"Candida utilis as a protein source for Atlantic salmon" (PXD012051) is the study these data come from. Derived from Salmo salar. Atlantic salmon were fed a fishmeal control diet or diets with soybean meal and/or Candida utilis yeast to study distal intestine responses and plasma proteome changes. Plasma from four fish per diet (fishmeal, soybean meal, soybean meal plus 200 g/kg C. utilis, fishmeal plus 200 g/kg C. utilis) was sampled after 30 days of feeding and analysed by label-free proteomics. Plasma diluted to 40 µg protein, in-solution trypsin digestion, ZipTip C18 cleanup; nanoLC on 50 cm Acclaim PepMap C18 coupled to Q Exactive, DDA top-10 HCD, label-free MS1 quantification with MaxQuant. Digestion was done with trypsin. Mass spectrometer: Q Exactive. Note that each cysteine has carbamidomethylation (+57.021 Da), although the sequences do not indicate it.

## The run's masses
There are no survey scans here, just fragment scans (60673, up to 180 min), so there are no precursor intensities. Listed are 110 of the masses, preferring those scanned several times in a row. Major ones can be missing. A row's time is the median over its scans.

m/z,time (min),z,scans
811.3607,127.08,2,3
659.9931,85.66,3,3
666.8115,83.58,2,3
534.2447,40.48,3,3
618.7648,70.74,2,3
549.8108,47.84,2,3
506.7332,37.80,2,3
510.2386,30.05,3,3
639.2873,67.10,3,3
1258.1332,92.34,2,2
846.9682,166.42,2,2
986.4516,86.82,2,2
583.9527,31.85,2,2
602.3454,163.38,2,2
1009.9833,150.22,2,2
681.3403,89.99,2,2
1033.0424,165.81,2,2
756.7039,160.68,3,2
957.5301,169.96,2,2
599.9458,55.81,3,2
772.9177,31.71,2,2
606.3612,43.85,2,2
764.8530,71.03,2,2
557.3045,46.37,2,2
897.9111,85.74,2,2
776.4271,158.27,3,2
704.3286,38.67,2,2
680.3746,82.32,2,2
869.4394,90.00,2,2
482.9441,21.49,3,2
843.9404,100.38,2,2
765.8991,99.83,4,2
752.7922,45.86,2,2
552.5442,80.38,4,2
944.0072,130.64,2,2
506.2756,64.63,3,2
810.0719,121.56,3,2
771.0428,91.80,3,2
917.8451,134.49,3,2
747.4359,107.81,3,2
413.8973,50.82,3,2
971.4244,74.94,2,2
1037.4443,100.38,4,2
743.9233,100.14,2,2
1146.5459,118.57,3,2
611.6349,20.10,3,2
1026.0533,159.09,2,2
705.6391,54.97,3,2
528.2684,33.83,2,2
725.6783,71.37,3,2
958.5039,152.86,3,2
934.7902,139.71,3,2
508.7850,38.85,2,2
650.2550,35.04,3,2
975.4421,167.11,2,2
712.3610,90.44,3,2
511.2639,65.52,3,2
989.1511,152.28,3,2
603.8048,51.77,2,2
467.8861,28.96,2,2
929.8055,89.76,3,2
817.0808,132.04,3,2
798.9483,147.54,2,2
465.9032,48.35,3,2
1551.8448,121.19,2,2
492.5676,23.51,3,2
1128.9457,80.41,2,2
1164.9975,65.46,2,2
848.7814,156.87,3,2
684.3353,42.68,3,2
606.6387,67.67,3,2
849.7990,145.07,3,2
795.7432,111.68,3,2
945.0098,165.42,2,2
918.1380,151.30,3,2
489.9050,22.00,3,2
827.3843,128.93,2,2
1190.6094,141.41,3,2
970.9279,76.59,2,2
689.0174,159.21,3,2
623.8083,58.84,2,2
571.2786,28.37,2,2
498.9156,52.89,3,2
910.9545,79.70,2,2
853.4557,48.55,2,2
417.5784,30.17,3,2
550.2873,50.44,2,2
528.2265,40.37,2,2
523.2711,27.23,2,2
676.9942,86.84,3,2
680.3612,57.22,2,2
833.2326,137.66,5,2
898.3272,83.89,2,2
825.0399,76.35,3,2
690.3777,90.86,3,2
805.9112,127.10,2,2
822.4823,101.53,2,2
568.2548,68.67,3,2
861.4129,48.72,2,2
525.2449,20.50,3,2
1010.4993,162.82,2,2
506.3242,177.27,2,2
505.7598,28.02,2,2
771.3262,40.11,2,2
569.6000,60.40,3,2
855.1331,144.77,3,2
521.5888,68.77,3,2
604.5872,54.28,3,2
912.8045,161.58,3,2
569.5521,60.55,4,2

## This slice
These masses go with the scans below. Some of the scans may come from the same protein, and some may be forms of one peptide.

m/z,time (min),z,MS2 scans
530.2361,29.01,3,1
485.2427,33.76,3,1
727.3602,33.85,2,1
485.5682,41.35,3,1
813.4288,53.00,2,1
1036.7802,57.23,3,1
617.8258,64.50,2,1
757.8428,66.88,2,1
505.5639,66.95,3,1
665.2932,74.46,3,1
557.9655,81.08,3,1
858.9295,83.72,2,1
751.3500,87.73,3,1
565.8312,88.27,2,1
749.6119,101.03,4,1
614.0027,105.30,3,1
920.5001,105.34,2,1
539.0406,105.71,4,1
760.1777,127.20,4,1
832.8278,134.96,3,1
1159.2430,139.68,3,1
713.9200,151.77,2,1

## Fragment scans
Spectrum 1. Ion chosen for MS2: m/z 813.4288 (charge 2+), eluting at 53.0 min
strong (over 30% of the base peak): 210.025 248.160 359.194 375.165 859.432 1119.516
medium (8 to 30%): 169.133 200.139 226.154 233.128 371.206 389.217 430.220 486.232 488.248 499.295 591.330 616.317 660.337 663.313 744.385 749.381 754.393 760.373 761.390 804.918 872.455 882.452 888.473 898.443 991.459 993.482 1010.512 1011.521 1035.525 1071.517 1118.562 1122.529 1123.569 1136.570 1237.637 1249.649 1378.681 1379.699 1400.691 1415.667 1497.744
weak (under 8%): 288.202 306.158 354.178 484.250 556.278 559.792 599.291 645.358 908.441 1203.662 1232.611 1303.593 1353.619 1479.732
Assignments: 248.16 [y2] | 591.33 [y5] | 754.39 [y6] | 882.45 [y7] | 1010.51 [y8] | 1237.64 [y10] | 1400.69 [y11] | 1497.74 [y12] | 749.38 [y12^2] | 226.15 [b2] | 389.22 [b3] | 872.46 [b7] | 1035.53 [b8] | 1136.57 [b9] | 1249.65 [b10] | 1378.68 [b11] | 1479.73 [b12] | 359.19 [y3-H2O] | 993.48 [y8-NH3] | 371.21 [b3-H2O] | 486.23 [b4-NH3] | 1118.56 [b9-H2O] | 559.79 [b9-H2O^2] | 1232.61 [b10-NH3] | 616.32 [b10-H2O^2] | 804.92 [precursor-NH3^2] | 375.17 [int(PYN)] | 484.25 [int(NLQQ)] | 488.25 [int(PYNL)] | 1011.52 [y8 M+1]
Top candidate: KPYNLQQYTLETK (prob. 99%)

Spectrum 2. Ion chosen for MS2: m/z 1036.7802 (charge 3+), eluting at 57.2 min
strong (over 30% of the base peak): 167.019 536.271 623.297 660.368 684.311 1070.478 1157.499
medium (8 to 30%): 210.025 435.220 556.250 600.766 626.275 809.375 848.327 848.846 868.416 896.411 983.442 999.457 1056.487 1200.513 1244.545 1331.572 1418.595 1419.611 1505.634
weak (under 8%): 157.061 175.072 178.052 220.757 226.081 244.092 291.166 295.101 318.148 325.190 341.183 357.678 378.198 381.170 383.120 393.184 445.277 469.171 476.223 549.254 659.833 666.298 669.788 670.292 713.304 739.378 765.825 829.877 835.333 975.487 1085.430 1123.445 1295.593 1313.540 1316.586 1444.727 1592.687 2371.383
Assignments: 1200.51 [y9] | 600.77 [y9^2] | 1331.57 [y10] | 666.30 [y10^2] | 1418.60 [y11] | 1313.54 [y10-H2O] | 1419.61 [b13-NH3]
Top candidate: VSESSINTRDSMEDHSMWESSEIM(+15.99)FR picked at isotope +2 (prob. 45%) or other (prob. 55%)

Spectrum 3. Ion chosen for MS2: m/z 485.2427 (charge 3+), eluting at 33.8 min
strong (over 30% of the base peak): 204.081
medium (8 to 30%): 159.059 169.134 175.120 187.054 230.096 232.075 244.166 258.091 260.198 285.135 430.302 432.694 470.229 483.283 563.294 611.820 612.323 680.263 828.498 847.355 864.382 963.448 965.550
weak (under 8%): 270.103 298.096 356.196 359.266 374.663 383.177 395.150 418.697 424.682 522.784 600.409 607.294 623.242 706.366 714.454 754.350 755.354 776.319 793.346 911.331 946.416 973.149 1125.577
Assignments: 260.20 [y2] | 359.27 [y3] | 430.30 [y4] | 600.41 [y6] | 714.45 [y7] | 828.50 [y8] | 965.55 [y9] | 483.28 [y9^2] | 1125.58 [y10] | 563.29 [y10^2] | 611.82 [y11^2] | 232.08 [b2] | 911.33 [b8] | 204.08 [a2] | 230.10 [int(PC-CO)] | 258.09 [int(PC)] | 270.10 [int(CH-CO)] | 298.10 [int(CH)] | 356.20 [int(NGLA)] | 395.15 [int(PCH)] | 612.32 [y11^2 M+1]
Top candidate: CAPCHNNGLAVLK (prob. 90%)

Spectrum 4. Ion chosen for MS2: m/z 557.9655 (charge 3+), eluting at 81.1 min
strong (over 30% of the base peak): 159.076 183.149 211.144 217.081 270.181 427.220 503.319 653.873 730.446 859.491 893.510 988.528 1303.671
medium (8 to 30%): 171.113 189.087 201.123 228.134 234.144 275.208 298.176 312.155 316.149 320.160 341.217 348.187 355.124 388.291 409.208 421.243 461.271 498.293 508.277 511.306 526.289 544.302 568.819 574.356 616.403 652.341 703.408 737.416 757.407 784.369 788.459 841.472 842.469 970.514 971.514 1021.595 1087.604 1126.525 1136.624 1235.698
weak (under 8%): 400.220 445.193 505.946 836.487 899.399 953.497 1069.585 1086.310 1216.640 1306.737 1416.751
Assignments: 275.21 [y2] | 388.29 [y3] | 503.32 [y4] | 616.40 [y5] | 730.45 [y6] | 859.49 [y7] | 988.53 [y8] | 1087.60 [y9] | 544.30 [y9^2] | 1216.64 [y10] | 1303.67 [y11] | 652.34 [y11^2] | 1416.75 [y12] | 757.41 [y13^2] | 159.08 [b2] | 841.47 [y7-H2O] | 421.24 [y7-H2O^2] | 970.51 [y8-H2O] | 1069.59 [y9-H2O] | 228.13 [a3] | 298.18 [int(PLS)] | 316.15 [int(SEV)] | 427.22 [int(PLSE)] | 445.19 [int(SEVE)] | 526.29 [int(PLSEV)] | 971.51 [y8-H2O M+1]
Top candidate: GTPLSEVEENLDLKK (prob. 99%)

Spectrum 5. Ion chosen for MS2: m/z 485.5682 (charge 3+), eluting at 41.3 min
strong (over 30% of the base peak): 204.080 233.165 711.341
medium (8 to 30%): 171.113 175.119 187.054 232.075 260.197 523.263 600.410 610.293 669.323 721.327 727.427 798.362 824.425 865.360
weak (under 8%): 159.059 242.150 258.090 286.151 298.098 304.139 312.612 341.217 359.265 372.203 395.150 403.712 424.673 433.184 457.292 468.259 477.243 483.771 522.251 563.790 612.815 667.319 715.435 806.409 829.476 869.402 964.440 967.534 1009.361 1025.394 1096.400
Against scan 3, this peptide measures about 0.98 Da heavier. Shared peaks include scan 3's b2, y2, y3 and y6. Shifted by that mass, divided by the ion's charge: that scan's y7 to 715.44, y8 to 829.48, y9^2 to 483.77, y10^2 to 563.79.
Assignments: 260.20 [y2] | 359.27 [y3] | 600.41 [y6] | 715.44 [y7] | 829.48 [y8] | 483.77 [y9^2] | 563.79 [y10^2] | 232.08 [b2] | 1025.39 [b9] | 204.08 [a2] | 242.15 [int(GLA)] | 341.22 [int(GLAV)] | 395.15 [int(PCH)]
Top candidate: CAPCHNN(+0.98)GLAVLK (prob. 98%)

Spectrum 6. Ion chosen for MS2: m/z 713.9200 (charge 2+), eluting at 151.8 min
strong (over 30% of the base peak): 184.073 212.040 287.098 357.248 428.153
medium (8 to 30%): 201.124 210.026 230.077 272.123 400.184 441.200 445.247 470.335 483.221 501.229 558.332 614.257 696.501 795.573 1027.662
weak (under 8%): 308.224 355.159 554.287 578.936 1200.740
Assignments: 357.25 [y3] | 470.34 [y4] | 696.50 [y6] | 795.57 [y7] | 1027.66 [y9] | 230.08 [b2] | 287.10 [b3] | 400.18 [b4] | 501.23 [b5] | 483.22 [b5-H2O] | 614.26 [b6-H2O] | 445.25 [int(ITMV)]
Top candidate: (+43.01)-GEGITMVLILPLK (prob. 90%)

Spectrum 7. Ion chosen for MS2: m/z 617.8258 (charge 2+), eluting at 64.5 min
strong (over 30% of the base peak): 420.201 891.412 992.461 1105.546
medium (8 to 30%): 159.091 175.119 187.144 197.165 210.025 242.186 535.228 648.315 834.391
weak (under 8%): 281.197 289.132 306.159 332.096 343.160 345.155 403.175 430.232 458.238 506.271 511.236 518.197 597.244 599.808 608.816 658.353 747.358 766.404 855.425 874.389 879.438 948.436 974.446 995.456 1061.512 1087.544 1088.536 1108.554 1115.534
Assignments: 175.12 [y1] | 306.16 [y2] | 420.20 [y3] | 535.23 [y4] | 648.32 [y5] | 834.39 [y6] | 891.41 [y7] | 992.46 [y8] | 1105.55 [y9] | 242.19 [b2] | 289.13 [y2-NH3] | 403.18 [y3-NH3] | 518.20 [y4-NH3] | 874.39 [y7-NH3] | 974.45 [y8-H2O] | 1087.54 [y9-H2O] | 608.82 [precursor-NH3^2] | 343.16 [int(LDN)] | 345.16 [int(TGW)] | 458.24 [int(LTGW)] | 159.09 [W immonium]
Top candidate: KLTGWLDNMR picked at isotope +1 (prob. 99%)

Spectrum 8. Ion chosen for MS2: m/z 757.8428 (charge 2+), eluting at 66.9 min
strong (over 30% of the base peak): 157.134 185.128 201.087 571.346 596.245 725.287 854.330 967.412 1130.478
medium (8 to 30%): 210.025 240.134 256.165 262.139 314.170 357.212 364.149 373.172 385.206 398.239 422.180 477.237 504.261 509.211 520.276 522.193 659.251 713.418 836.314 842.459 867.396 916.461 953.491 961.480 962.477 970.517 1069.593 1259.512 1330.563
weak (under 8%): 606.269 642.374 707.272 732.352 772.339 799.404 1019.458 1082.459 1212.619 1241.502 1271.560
Assignments: 422.18 [y3] | 509.21 [y4] | 596.25 [y5] | 725.29 [y6] | 854.33 [y7] | 967.41 [y8] | 1130.48 [y9] | 1259.51 [y10] | 1330.56 [y11] | 185.13 [b2] | 256.17 [b3] | 385.21 [b4] | 707.27 [y6-H2O] | 836.31 [y7-H2O] | 1241.50 [y10-H2O] | 157.13 [a2] | 357.21 [a4] | 201.09 [int(AE)] | 314.17 [int(LAE)] | 364.15 [int(AEY)] | 477.24 [int(LAEY)]
Top candidate: ALAEYLEESSSCR (prob. 99%)

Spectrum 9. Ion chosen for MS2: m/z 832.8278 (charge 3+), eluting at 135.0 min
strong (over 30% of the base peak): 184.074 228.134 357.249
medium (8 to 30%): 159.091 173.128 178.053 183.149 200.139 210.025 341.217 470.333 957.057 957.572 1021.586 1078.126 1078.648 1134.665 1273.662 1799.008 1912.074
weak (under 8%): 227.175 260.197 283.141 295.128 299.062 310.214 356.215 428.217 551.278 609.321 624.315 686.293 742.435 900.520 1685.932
Assignments: 260.20 [y2] | 357.25 [y3] | 470.33 [y4] | 900.52 [y16^2] | 957.06 [y17^2] | 1021.59 [y18^2] | 1078.13 [y19^2] | 1134.67 [y20^2] | 228.13 [b2] | 341.22 [b3] | 200.14 [a2] | 227.18 [int(LL)] | 356.22 [int(LLE)]
Top candidate: VQLLELPYRGEGITMVLILPLK picked at isotope +1 (prob. 90%)

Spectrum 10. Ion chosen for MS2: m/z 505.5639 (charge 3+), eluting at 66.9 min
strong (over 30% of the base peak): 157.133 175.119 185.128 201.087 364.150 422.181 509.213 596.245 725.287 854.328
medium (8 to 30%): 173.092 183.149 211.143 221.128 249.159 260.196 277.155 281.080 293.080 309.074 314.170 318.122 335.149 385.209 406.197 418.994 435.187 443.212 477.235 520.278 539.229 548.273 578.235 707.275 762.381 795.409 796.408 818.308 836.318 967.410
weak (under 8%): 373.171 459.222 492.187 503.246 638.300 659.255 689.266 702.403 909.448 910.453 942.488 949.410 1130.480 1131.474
The same neutral mass as scan 8, in a different charge state and at about the same time. Recurring here: that scan's b4, y3, y4, y5, y6, y7, y8 and y9.
Assignments: 175.12 [y1] | 335.15 [y2] | 422.18 [y3] | 509.21 [y4] | 596.25 [y5] | 725.29 [y6] | 854.33 [y7] | 967.41 [y8] | 1130.48 [y9] | 185.13 [b2] | 385.21 [b4] | 548.27 [b5] | 318.12 [y2-NH3] | 492.19 [y4-NH3] | 578.24 [y5-H2O] | 707.28 [y6-H2O] | 836.32 [y7-H2O] | 949.41 [y8-H2O] | 157.13 [a2] | 520.28 [a5] | 173.09 [int(AE-CO)] | 201.09 [int(AE)] | 249.16 [int(YL-CO)] | 277.16 [int(YL)] | 314.17 [int(LAE)] | 364.15 [int(AEY)] | 406.20 [int(EYL)] | 477.24 [int(LAEY)] | 1131.47 [y9 M+1]
Top candidate: ALAEYLEESSSCR (prob. 99%)

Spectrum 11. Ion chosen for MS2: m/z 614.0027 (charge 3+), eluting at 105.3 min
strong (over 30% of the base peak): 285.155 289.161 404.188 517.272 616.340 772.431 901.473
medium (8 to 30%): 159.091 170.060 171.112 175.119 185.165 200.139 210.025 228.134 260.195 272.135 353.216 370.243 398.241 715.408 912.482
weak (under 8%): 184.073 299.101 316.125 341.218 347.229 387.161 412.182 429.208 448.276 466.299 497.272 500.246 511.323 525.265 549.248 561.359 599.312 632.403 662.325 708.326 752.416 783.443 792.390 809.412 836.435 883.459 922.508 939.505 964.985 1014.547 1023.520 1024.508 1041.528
Assignments: 175.12 [y1] | 289.16 [y2] | 404.19 [y3] | 517.27 [y4] | 616.34 [y5] | 715.41 [y6] | 772.43 [y7] | 901.47 [y8] | 1014.55 [y9] | 171.11 [b2] | 285.16 [b3] | 398.24 [b4] | 511.32 [b5] | 272.14 [y2-NH3] | 387.16 [y3-NH3] | 500.25 [y4-NH3] | 599.31 [y5-NH3] | 883.46 [y8-H2O] | 809.41 [b8-NH3] | 370.24 [a4] | 200.14 [int(IN-CO)] | 228.13 [int(IN)] | 316.13 [int(NSN)] | 341.22 [int(INI)] | 429.21 [int(LNSN)]
Top candidate: GINILNSNLEGVVIDNR (prob. 99%)

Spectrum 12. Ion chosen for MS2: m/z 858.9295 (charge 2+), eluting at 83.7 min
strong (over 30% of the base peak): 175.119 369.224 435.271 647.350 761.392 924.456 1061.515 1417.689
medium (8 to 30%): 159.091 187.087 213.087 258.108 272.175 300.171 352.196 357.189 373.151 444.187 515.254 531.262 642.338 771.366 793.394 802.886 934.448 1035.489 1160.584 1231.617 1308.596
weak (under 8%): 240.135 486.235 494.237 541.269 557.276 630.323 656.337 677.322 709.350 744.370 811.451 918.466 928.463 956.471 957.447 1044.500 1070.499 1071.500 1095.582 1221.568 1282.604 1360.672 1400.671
Assignments: 175.12 [y1] | 435.27 [y3] | 647.35 [y5] | 761.39 [y6] | 924.46 [y7] | 1061.52 [y8] | 531.26 [y8^2] | 1160.58 [y9] | 1231.62 [y10] | 1360.67 [y11] | 1417.69 [y12] | 709.35 [y12^2] | 300.17 [b2] | 357.19 [b3] | 486.24 [b4] | 557.28 [b5] | 656.34 [b6] | 793.39 [b7] | 956.47 [b8] | 1070.50 [b9] | 1282.60 [b11] | 630.32 [y5-NH3] | 744.37 [y6-NH3] | 1044.50 [y8-NH3] | 1400.67 [y12-NH3] | 272.18 [a2] | 928.46 [a8] | 213.09 [int(PD)] | 258.11 [int(GEA)] | 373.15 [int(WGE)] | 444.19 [int(WGEA)] | 159.09 [W immonium] | 1071.50 [b9 M+1]
Top candidate: LWGEAVHYNPDFIR (prob. 99%)
Likely co-fragmented peptide: KFTGNEIQYGQSWTYECLPPR (3+), giving 369.22 [y3] | 642.34 [y5] | 677.32 [b6] | 918.47 [b8] | 934.45 [y7] | 1035.49 [y8] | 1221.57 [y9] | 1308.60 [y10]

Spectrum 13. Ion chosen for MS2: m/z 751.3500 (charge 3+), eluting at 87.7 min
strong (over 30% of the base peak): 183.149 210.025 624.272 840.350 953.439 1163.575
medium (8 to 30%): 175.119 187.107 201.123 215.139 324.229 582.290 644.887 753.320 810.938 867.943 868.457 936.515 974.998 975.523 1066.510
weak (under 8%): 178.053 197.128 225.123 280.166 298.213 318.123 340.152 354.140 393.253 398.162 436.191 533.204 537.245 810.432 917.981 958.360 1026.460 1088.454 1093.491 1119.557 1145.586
Assignments: 175.12 [y1] | 436.19 [y3] | 537.25 [y4] | 624.27 [y5] | 753.32 [y6] | 840.35 [y7] | 953.44 [y8] | 1066.51 [y9] | 1163.58 [y10] | 582.29 [y10^2] | 1088.45 [b10] | 318.12 [y2-NH3] | 958.36 [b9-NH3] | 201.12 [int(IS)] | 324.23 [int(IPL)]
Top candidate: GIDNQDCTAIPLISESTTCR picked at isotope +1 (prob. 70%) or GIDNQDCTALPLISESTTCR picked at isotope +1 (prob. 15%)

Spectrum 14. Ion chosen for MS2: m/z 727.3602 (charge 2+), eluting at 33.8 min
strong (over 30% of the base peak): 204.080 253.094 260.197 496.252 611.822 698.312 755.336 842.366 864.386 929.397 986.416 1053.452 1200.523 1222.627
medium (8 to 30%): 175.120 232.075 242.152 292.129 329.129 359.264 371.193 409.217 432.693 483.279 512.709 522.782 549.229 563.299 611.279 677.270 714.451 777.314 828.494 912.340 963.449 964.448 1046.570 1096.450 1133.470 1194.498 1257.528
The same neutral mass as scan 3, at another charge and at about the same time. Recurring here: that scan's b2, y2, y3, y7, y8, y9^2, y10^2 and y11^2.
Assignments: 260.20 [y2] | 359.26 [y3] | 714.45 [y7] | 828.49 [y8] | 483.28 [y9^2] | 563.30 [y10^2] | 1222.63 [y11] | 611.82 [y11^2] | 232.08 [b2] | 329.13 [b3] | 512.71 [b9^2] | 1194.50 [b11] | 204.08 [a2] | 242.15 [int(GLA)]
Top candidate: CAPCHNNGLAVLK (prob. 90%)

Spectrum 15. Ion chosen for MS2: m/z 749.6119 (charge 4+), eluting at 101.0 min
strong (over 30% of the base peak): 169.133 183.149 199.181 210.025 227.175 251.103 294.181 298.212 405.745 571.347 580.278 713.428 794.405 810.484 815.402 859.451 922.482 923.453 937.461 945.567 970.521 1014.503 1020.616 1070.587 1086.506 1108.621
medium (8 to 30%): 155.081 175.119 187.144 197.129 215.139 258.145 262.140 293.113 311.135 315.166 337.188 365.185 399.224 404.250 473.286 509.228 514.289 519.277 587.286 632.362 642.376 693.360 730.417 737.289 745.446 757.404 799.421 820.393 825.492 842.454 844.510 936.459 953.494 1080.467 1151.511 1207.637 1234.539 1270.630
Assignments: 404.25 [y3] | 519.28 [y4] | 632.36 [y5] | 745.45 [y6] | 844.51 [y7] | 945.57 [y8] | 473.29 [y8^2] | 1108.62 [y9] | 815.40 [y14^2] | 922.48 [y16^2] | 737.29 [b6] | 1080.47 [b9] | 1151.51 [b10] | 258.15 [y2-H2O] | 1270.63 [y22-H2O^2] | 1234.54 [b11-H2O] | 251.10 [a2]
Top candidate: DYGTHYITEATLGGDYEYTVILDKEK picked at isotope +1 (prob. 90%)

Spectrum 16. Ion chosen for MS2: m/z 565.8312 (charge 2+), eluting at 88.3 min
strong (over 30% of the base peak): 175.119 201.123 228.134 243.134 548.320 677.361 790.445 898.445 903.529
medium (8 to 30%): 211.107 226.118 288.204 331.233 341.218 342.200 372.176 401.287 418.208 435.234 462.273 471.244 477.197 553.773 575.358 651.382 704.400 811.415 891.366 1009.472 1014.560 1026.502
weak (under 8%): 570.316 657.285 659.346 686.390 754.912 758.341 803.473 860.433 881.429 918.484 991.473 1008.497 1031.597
Assignments: 175.12 [y1] | 435.23 [y3] | 548.32 [y4] | 677.36 [y5] | 790.45 [y6] | 903.53 [y7] | 1031.60 [y8] | 228.13 [b2] | 341.22 [b3] | 418.21 [y3-NH3] | 659.35 [y5-H2O] | 1014.56 [y8-NH3] | 211.11 [b2-NH3] | 243.13 [int(LE)]
Top candidate: VQLLELPYR (prob. 99%)
Likely co-fragmented peptide: VEIEVPQSCSYILR (3+), giving 288.20 [y2] | 342.20 [b3] | 401.29 [y3] | 471.24 [b4] | 570.32 [b5] | 651.38 [y5] | 811.42 [y6] | 898.45 [y7] | 1026.50 [y8]

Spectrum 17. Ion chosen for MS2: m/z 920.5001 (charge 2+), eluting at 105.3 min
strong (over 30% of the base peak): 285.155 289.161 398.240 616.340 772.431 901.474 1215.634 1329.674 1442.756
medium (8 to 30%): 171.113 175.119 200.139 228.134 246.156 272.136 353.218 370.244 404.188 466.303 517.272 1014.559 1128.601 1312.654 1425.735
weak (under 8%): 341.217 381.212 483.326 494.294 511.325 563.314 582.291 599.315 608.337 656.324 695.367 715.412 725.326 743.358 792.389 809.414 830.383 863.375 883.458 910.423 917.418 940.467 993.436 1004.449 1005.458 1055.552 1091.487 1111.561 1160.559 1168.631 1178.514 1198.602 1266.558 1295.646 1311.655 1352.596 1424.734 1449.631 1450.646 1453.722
The same neutral mass as scan 11, in a different charge state and at about the same time. Shared peaks include scan 11's y2, y3, y4, y5, y6, y7, y8 and y9.
Assignments: 175.12 [y1] | 289.16 [y2] | 404.19 [y3] | 517.27 [y4] | 616.34 [y5] | 715.41 [y6] | 772.43 [y7] | 901.47 [y8] | 1014.56 [y9] | 1128.60 [y10] | 1215.63 [y11] | 1329.67 [y12] | 1442.76 [y13] | 171.11 [b2] | 285.16 [b3] | 398.24 [b4] | 511.33 [b5] | 272.14 [y2-NH3] | 599.32 [y5-NH3] | 883.46 [y8-H2O] | 1198.60 [y11-NH3] | 1311.66 [y12-H2O] | 1312.65 [y12-NH3] | 1425.74 [y13-NH3] | 381.21 [b4-NH3] | 494.29 [b5-NH3] | 608.34 [b6-NH3] | 695.37 [b7-NH3] | 809.41 [b8-NH3] | 370.24 [a4] | 483.33 [a5] | 200.14 [int(IN-CO)] | 228.13 [int(IN)] | 341.22 [int(INI)]
Top candidate: GINILNSNLEGVVIDNR (prob. 99%)

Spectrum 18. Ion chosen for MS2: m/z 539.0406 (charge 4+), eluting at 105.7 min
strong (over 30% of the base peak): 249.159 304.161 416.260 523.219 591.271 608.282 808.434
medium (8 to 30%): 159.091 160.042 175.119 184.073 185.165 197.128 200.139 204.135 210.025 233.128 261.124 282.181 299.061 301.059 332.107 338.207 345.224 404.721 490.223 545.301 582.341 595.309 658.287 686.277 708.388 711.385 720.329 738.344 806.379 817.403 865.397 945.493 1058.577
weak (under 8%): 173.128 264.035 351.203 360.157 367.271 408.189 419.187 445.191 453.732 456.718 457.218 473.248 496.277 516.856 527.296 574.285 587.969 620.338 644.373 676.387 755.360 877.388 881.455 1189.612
Assignments: 175.12 [y1] | 582.34 [y4] | 711.39 [y5] | 808.43 [y6] | 404.72 [y6^2] | 945.49 [y7] | 473.25 [y7^2] | 1058.58 [y8] | 1189.61 [y9] | 595.31 [y9^2] | 817.40 [y13^2] | 881.46 [y14^2] | 587.97 [y14^3] | 249.16 [a2] | 332.11 [int(SED)] | 360.16 [int(DLM)] | 445.19 [int(SEDL)]
Top candidate: YILKSEDLMLHPEFFLR picked at isotope +2 (prob. 99%)

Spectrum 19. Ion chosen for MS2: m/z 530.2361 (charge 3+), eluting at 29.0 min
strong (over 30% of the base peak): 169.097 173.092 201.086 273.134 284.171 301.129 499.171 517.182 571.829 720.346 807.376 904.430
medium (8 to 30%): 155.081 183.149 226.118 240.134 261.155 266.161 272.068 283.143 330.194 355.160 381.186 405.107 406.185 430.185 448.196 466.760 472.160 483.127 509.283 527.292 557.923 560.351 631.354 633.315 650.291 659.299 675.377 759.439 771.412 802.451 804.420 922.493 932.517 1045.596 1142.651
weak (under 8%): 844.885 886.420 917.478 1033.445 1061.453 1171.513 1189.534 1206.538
Assignments: 406.19 [y3] | 633.32 [y6] | 720.35 [y7] | 807.38 [y8] | 904.43 [y9] | 517.18 [b4] | 886.42 [y9-H2O] | 272.07 [b2-NH3] | 499.17 [b4-H2O]
Top candidate: QCNNPAPSSGGIACR (prob. 90%)
Likely co-fragmented peptide: FYHPLKEDGSLKR (3+), giving 448.20 [b3] | 560.35 [y5] | 675.38 [y6] | 804.42 [y7] | 932.52 [y8] | 1045.60 [y9] | 1142.65 [y10]

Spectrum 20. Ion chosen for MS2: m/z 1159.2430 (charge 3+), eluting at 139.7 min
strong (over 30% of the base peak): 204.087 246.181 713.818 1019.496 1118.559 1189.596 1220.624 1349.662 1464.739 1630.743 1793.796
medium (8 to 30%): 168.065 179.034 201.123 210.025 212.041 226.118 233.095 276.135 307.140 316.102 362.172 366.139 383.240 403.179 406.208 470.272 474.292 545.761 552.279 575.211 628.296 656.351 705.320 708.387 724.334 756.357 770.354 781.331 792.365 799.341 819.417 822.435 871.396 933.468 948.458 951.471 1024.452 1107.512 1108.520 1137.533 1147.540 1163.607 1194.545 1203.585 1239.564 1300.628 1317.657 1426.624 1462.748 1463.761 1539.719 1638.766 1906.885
Assignments: 246.18 [y2] | 474.29 [y4] | 708.39 [y6] | 822.44 [y7] | 1163.61 [y10] | 1220.62 [y11] | 1349.66 [y12] | 1462.75 [y13] | 233.10 [b2] | 799.34 [b8] | 1024.45 [b10] | 1137.53 [b11] | 1426.62 [b14] | 713.82 [b14^2] | 1539.72 [b15] | 770.35 [b15^2] | 1638.77 [b16] | 933.47 [y8-NH3] | 1203.59 [y11-NH3] | 781.33 [b8-H2O] | 362.17 [int(VFD)] | 403.18 [int(LSSD)] | 628.30 [int(PQLSSD)] | 1463.76 [y13 M+1]
Top candidate: TMSPAHSSPQLSSDIVFDILEGNVQNSFDIVK (prob. 90%)

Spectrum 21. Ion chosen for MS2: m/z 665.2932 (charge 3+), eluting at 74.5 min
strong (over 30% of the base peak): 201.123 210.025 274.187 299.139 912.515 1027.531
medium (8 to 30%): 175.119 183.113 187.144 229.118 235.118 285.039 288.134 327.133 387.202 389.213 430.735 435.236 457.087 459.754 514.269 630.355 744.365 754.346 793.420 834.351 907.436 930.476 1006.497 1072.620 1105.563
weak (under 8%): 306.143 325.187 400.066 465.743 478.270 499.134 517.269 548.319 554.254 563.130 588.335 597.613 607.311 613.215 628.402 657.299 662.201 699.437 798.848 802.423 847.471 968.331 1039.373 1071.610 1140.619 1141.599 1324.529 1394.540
Assignments: no ion series assigned
Top candidate: no peptide assigned

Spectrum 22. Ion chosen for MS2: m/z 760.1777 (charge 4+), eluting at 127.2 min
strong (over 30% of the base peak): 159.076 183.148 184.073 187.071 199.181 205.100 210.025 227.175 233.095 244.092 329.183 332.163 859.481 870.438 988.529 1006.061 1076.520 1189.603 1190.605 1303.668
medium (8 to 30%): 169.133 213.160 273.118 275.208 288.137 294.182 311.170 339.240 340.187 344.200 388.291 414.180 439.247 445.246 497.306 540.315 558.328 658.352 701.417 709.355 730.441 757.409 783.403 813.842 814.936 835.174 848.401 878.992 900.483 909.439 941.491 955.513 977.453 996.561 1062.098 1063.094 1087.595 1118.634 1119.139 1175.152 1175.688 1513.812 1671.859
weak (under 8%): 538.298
Assignments: 275.21 [y2] | 388.29 [y3] | 730.44 [y6] | 859.48 [y7] | 988.53 [y8] | 1087.60 [y9] | 1303.67 [y11] | 1513.81 [y13] | 757.41 [y13^2] | 1671.86 [y15] | 900.48 [y16^2] | 1062.10 [y19^2] | 1118.63 [y20^2] | 187.07 [b2] | 244.09 [b3] | 996.56 [y18-H2O^2] | 783.40 [b8-H2O] | 159.08 [a2] | 332.16 [int(TMV)] | 339.24 [int(PLK)] | 344.20 [int(MVL)] | 445.25 [int(ITMV)] | 497.31 [int(PLKGT)] | 1119.14 [y20^2 M+1]
Top candidate: GEGITMVLILPLKGTPLSEVEENLDLKK picked at isotope +1 (prob. 99%)

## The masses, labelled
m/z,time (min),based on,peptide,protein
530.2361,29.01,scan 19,QCNNPAPSSGGIACR,c8b
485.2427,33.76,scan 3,CAPCHNNGLAVLK,c8b
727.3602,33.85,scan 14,CAPCHNNGLAVLK,c8b
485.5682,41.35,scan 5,CAPCHNN(+0.98)GLAVLK,c8b
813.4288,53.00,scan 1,KPYNLQQYTLETK,c8b
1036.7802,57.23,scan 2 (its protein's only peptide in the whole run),VSESSINTRDSMEDHSMWESSEIM(+15.99)FR picked at isotope +2 (only a guess),"PDZ domain-containing protein 8 (A0A1S3N397), if the peptide is right (rests on one peptide)"
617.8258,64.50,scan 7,KLTGWLDNMR picked at isotope +1,Antithrombin-III (A0A1S3T4H3)
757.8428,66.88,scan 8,ALAEYLEESSSCR,c8b
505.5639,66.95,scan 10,ALAEYLEESSSCR,c8b
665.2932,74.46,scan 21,unlabelled,-
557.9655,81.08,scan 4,GTPLSEVEENLDLKK,Antithrombin-III (A0A1S3T4H3)
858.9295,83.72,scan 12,LWGEAVHYNPDFIR,c8b
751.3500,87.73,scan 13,GIDNQDCTAIPLISESTTCR picked at isotope +1 (I or L uncertain),FBLN1
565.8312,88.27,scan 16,VQLLELPYR,Antithrombin-III (A0A1S3T4H3)
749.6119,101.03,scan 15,DYGTHYITEATLGGDYEYTVILDKEK picked at isotope +1,c8b
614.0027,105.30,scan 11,GINILNSNLEGVVIDNR,c8b
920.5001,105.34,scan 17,GINILNSNLEGVVIDNR,c8b
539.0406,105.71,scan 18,YILKSEDLMLHPEFFLR picked at isotope +2,c8b
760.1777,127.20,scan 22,GEGITMVLILPLKGTPLSEVEENLDLKK picked at isotope +1,Antithrombin-III (A0A1S3T4H3)
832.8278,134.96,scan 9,VQLLELPYRGEGITMVLILPLK picked at isotope +1,Antithrombin-III (A0A1S3T4H3)
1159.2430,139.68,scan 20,TMSPAHSSPQLSSDIVFDILEGNVQNSFDIVK,FBLN1
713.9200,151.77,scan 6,(+43.01)-GEGITMVLILPLK,Antithrombin-III (A0A1S3T4H3)

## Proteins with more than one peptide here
- Scans 1, 3, 5, 8, 10, 11, 12, 14, 15, 17, 18 and 19: 8 peptides of Complement component C8 beta chain (c8b, A0A1S3R506). These scans cover residues 829-845, 863-875, 955-971, 990-1015, 1102-1115, 1143-1168 and 1218-1232 of its 1242 residues.
- Scans 4, 6, 7, 9, 16 and 22: 6 peptides of Antithrombin-III (LOC106613587, A0A1S3T4H3). These scans cover residues 287-332 of its 452 residues.
- Scans 13 and 20: 2 peptides of Fibulin-1 (FBLN1, B5X3N0). These scans cover residues 36-55 and 608-639 of its 693 residues.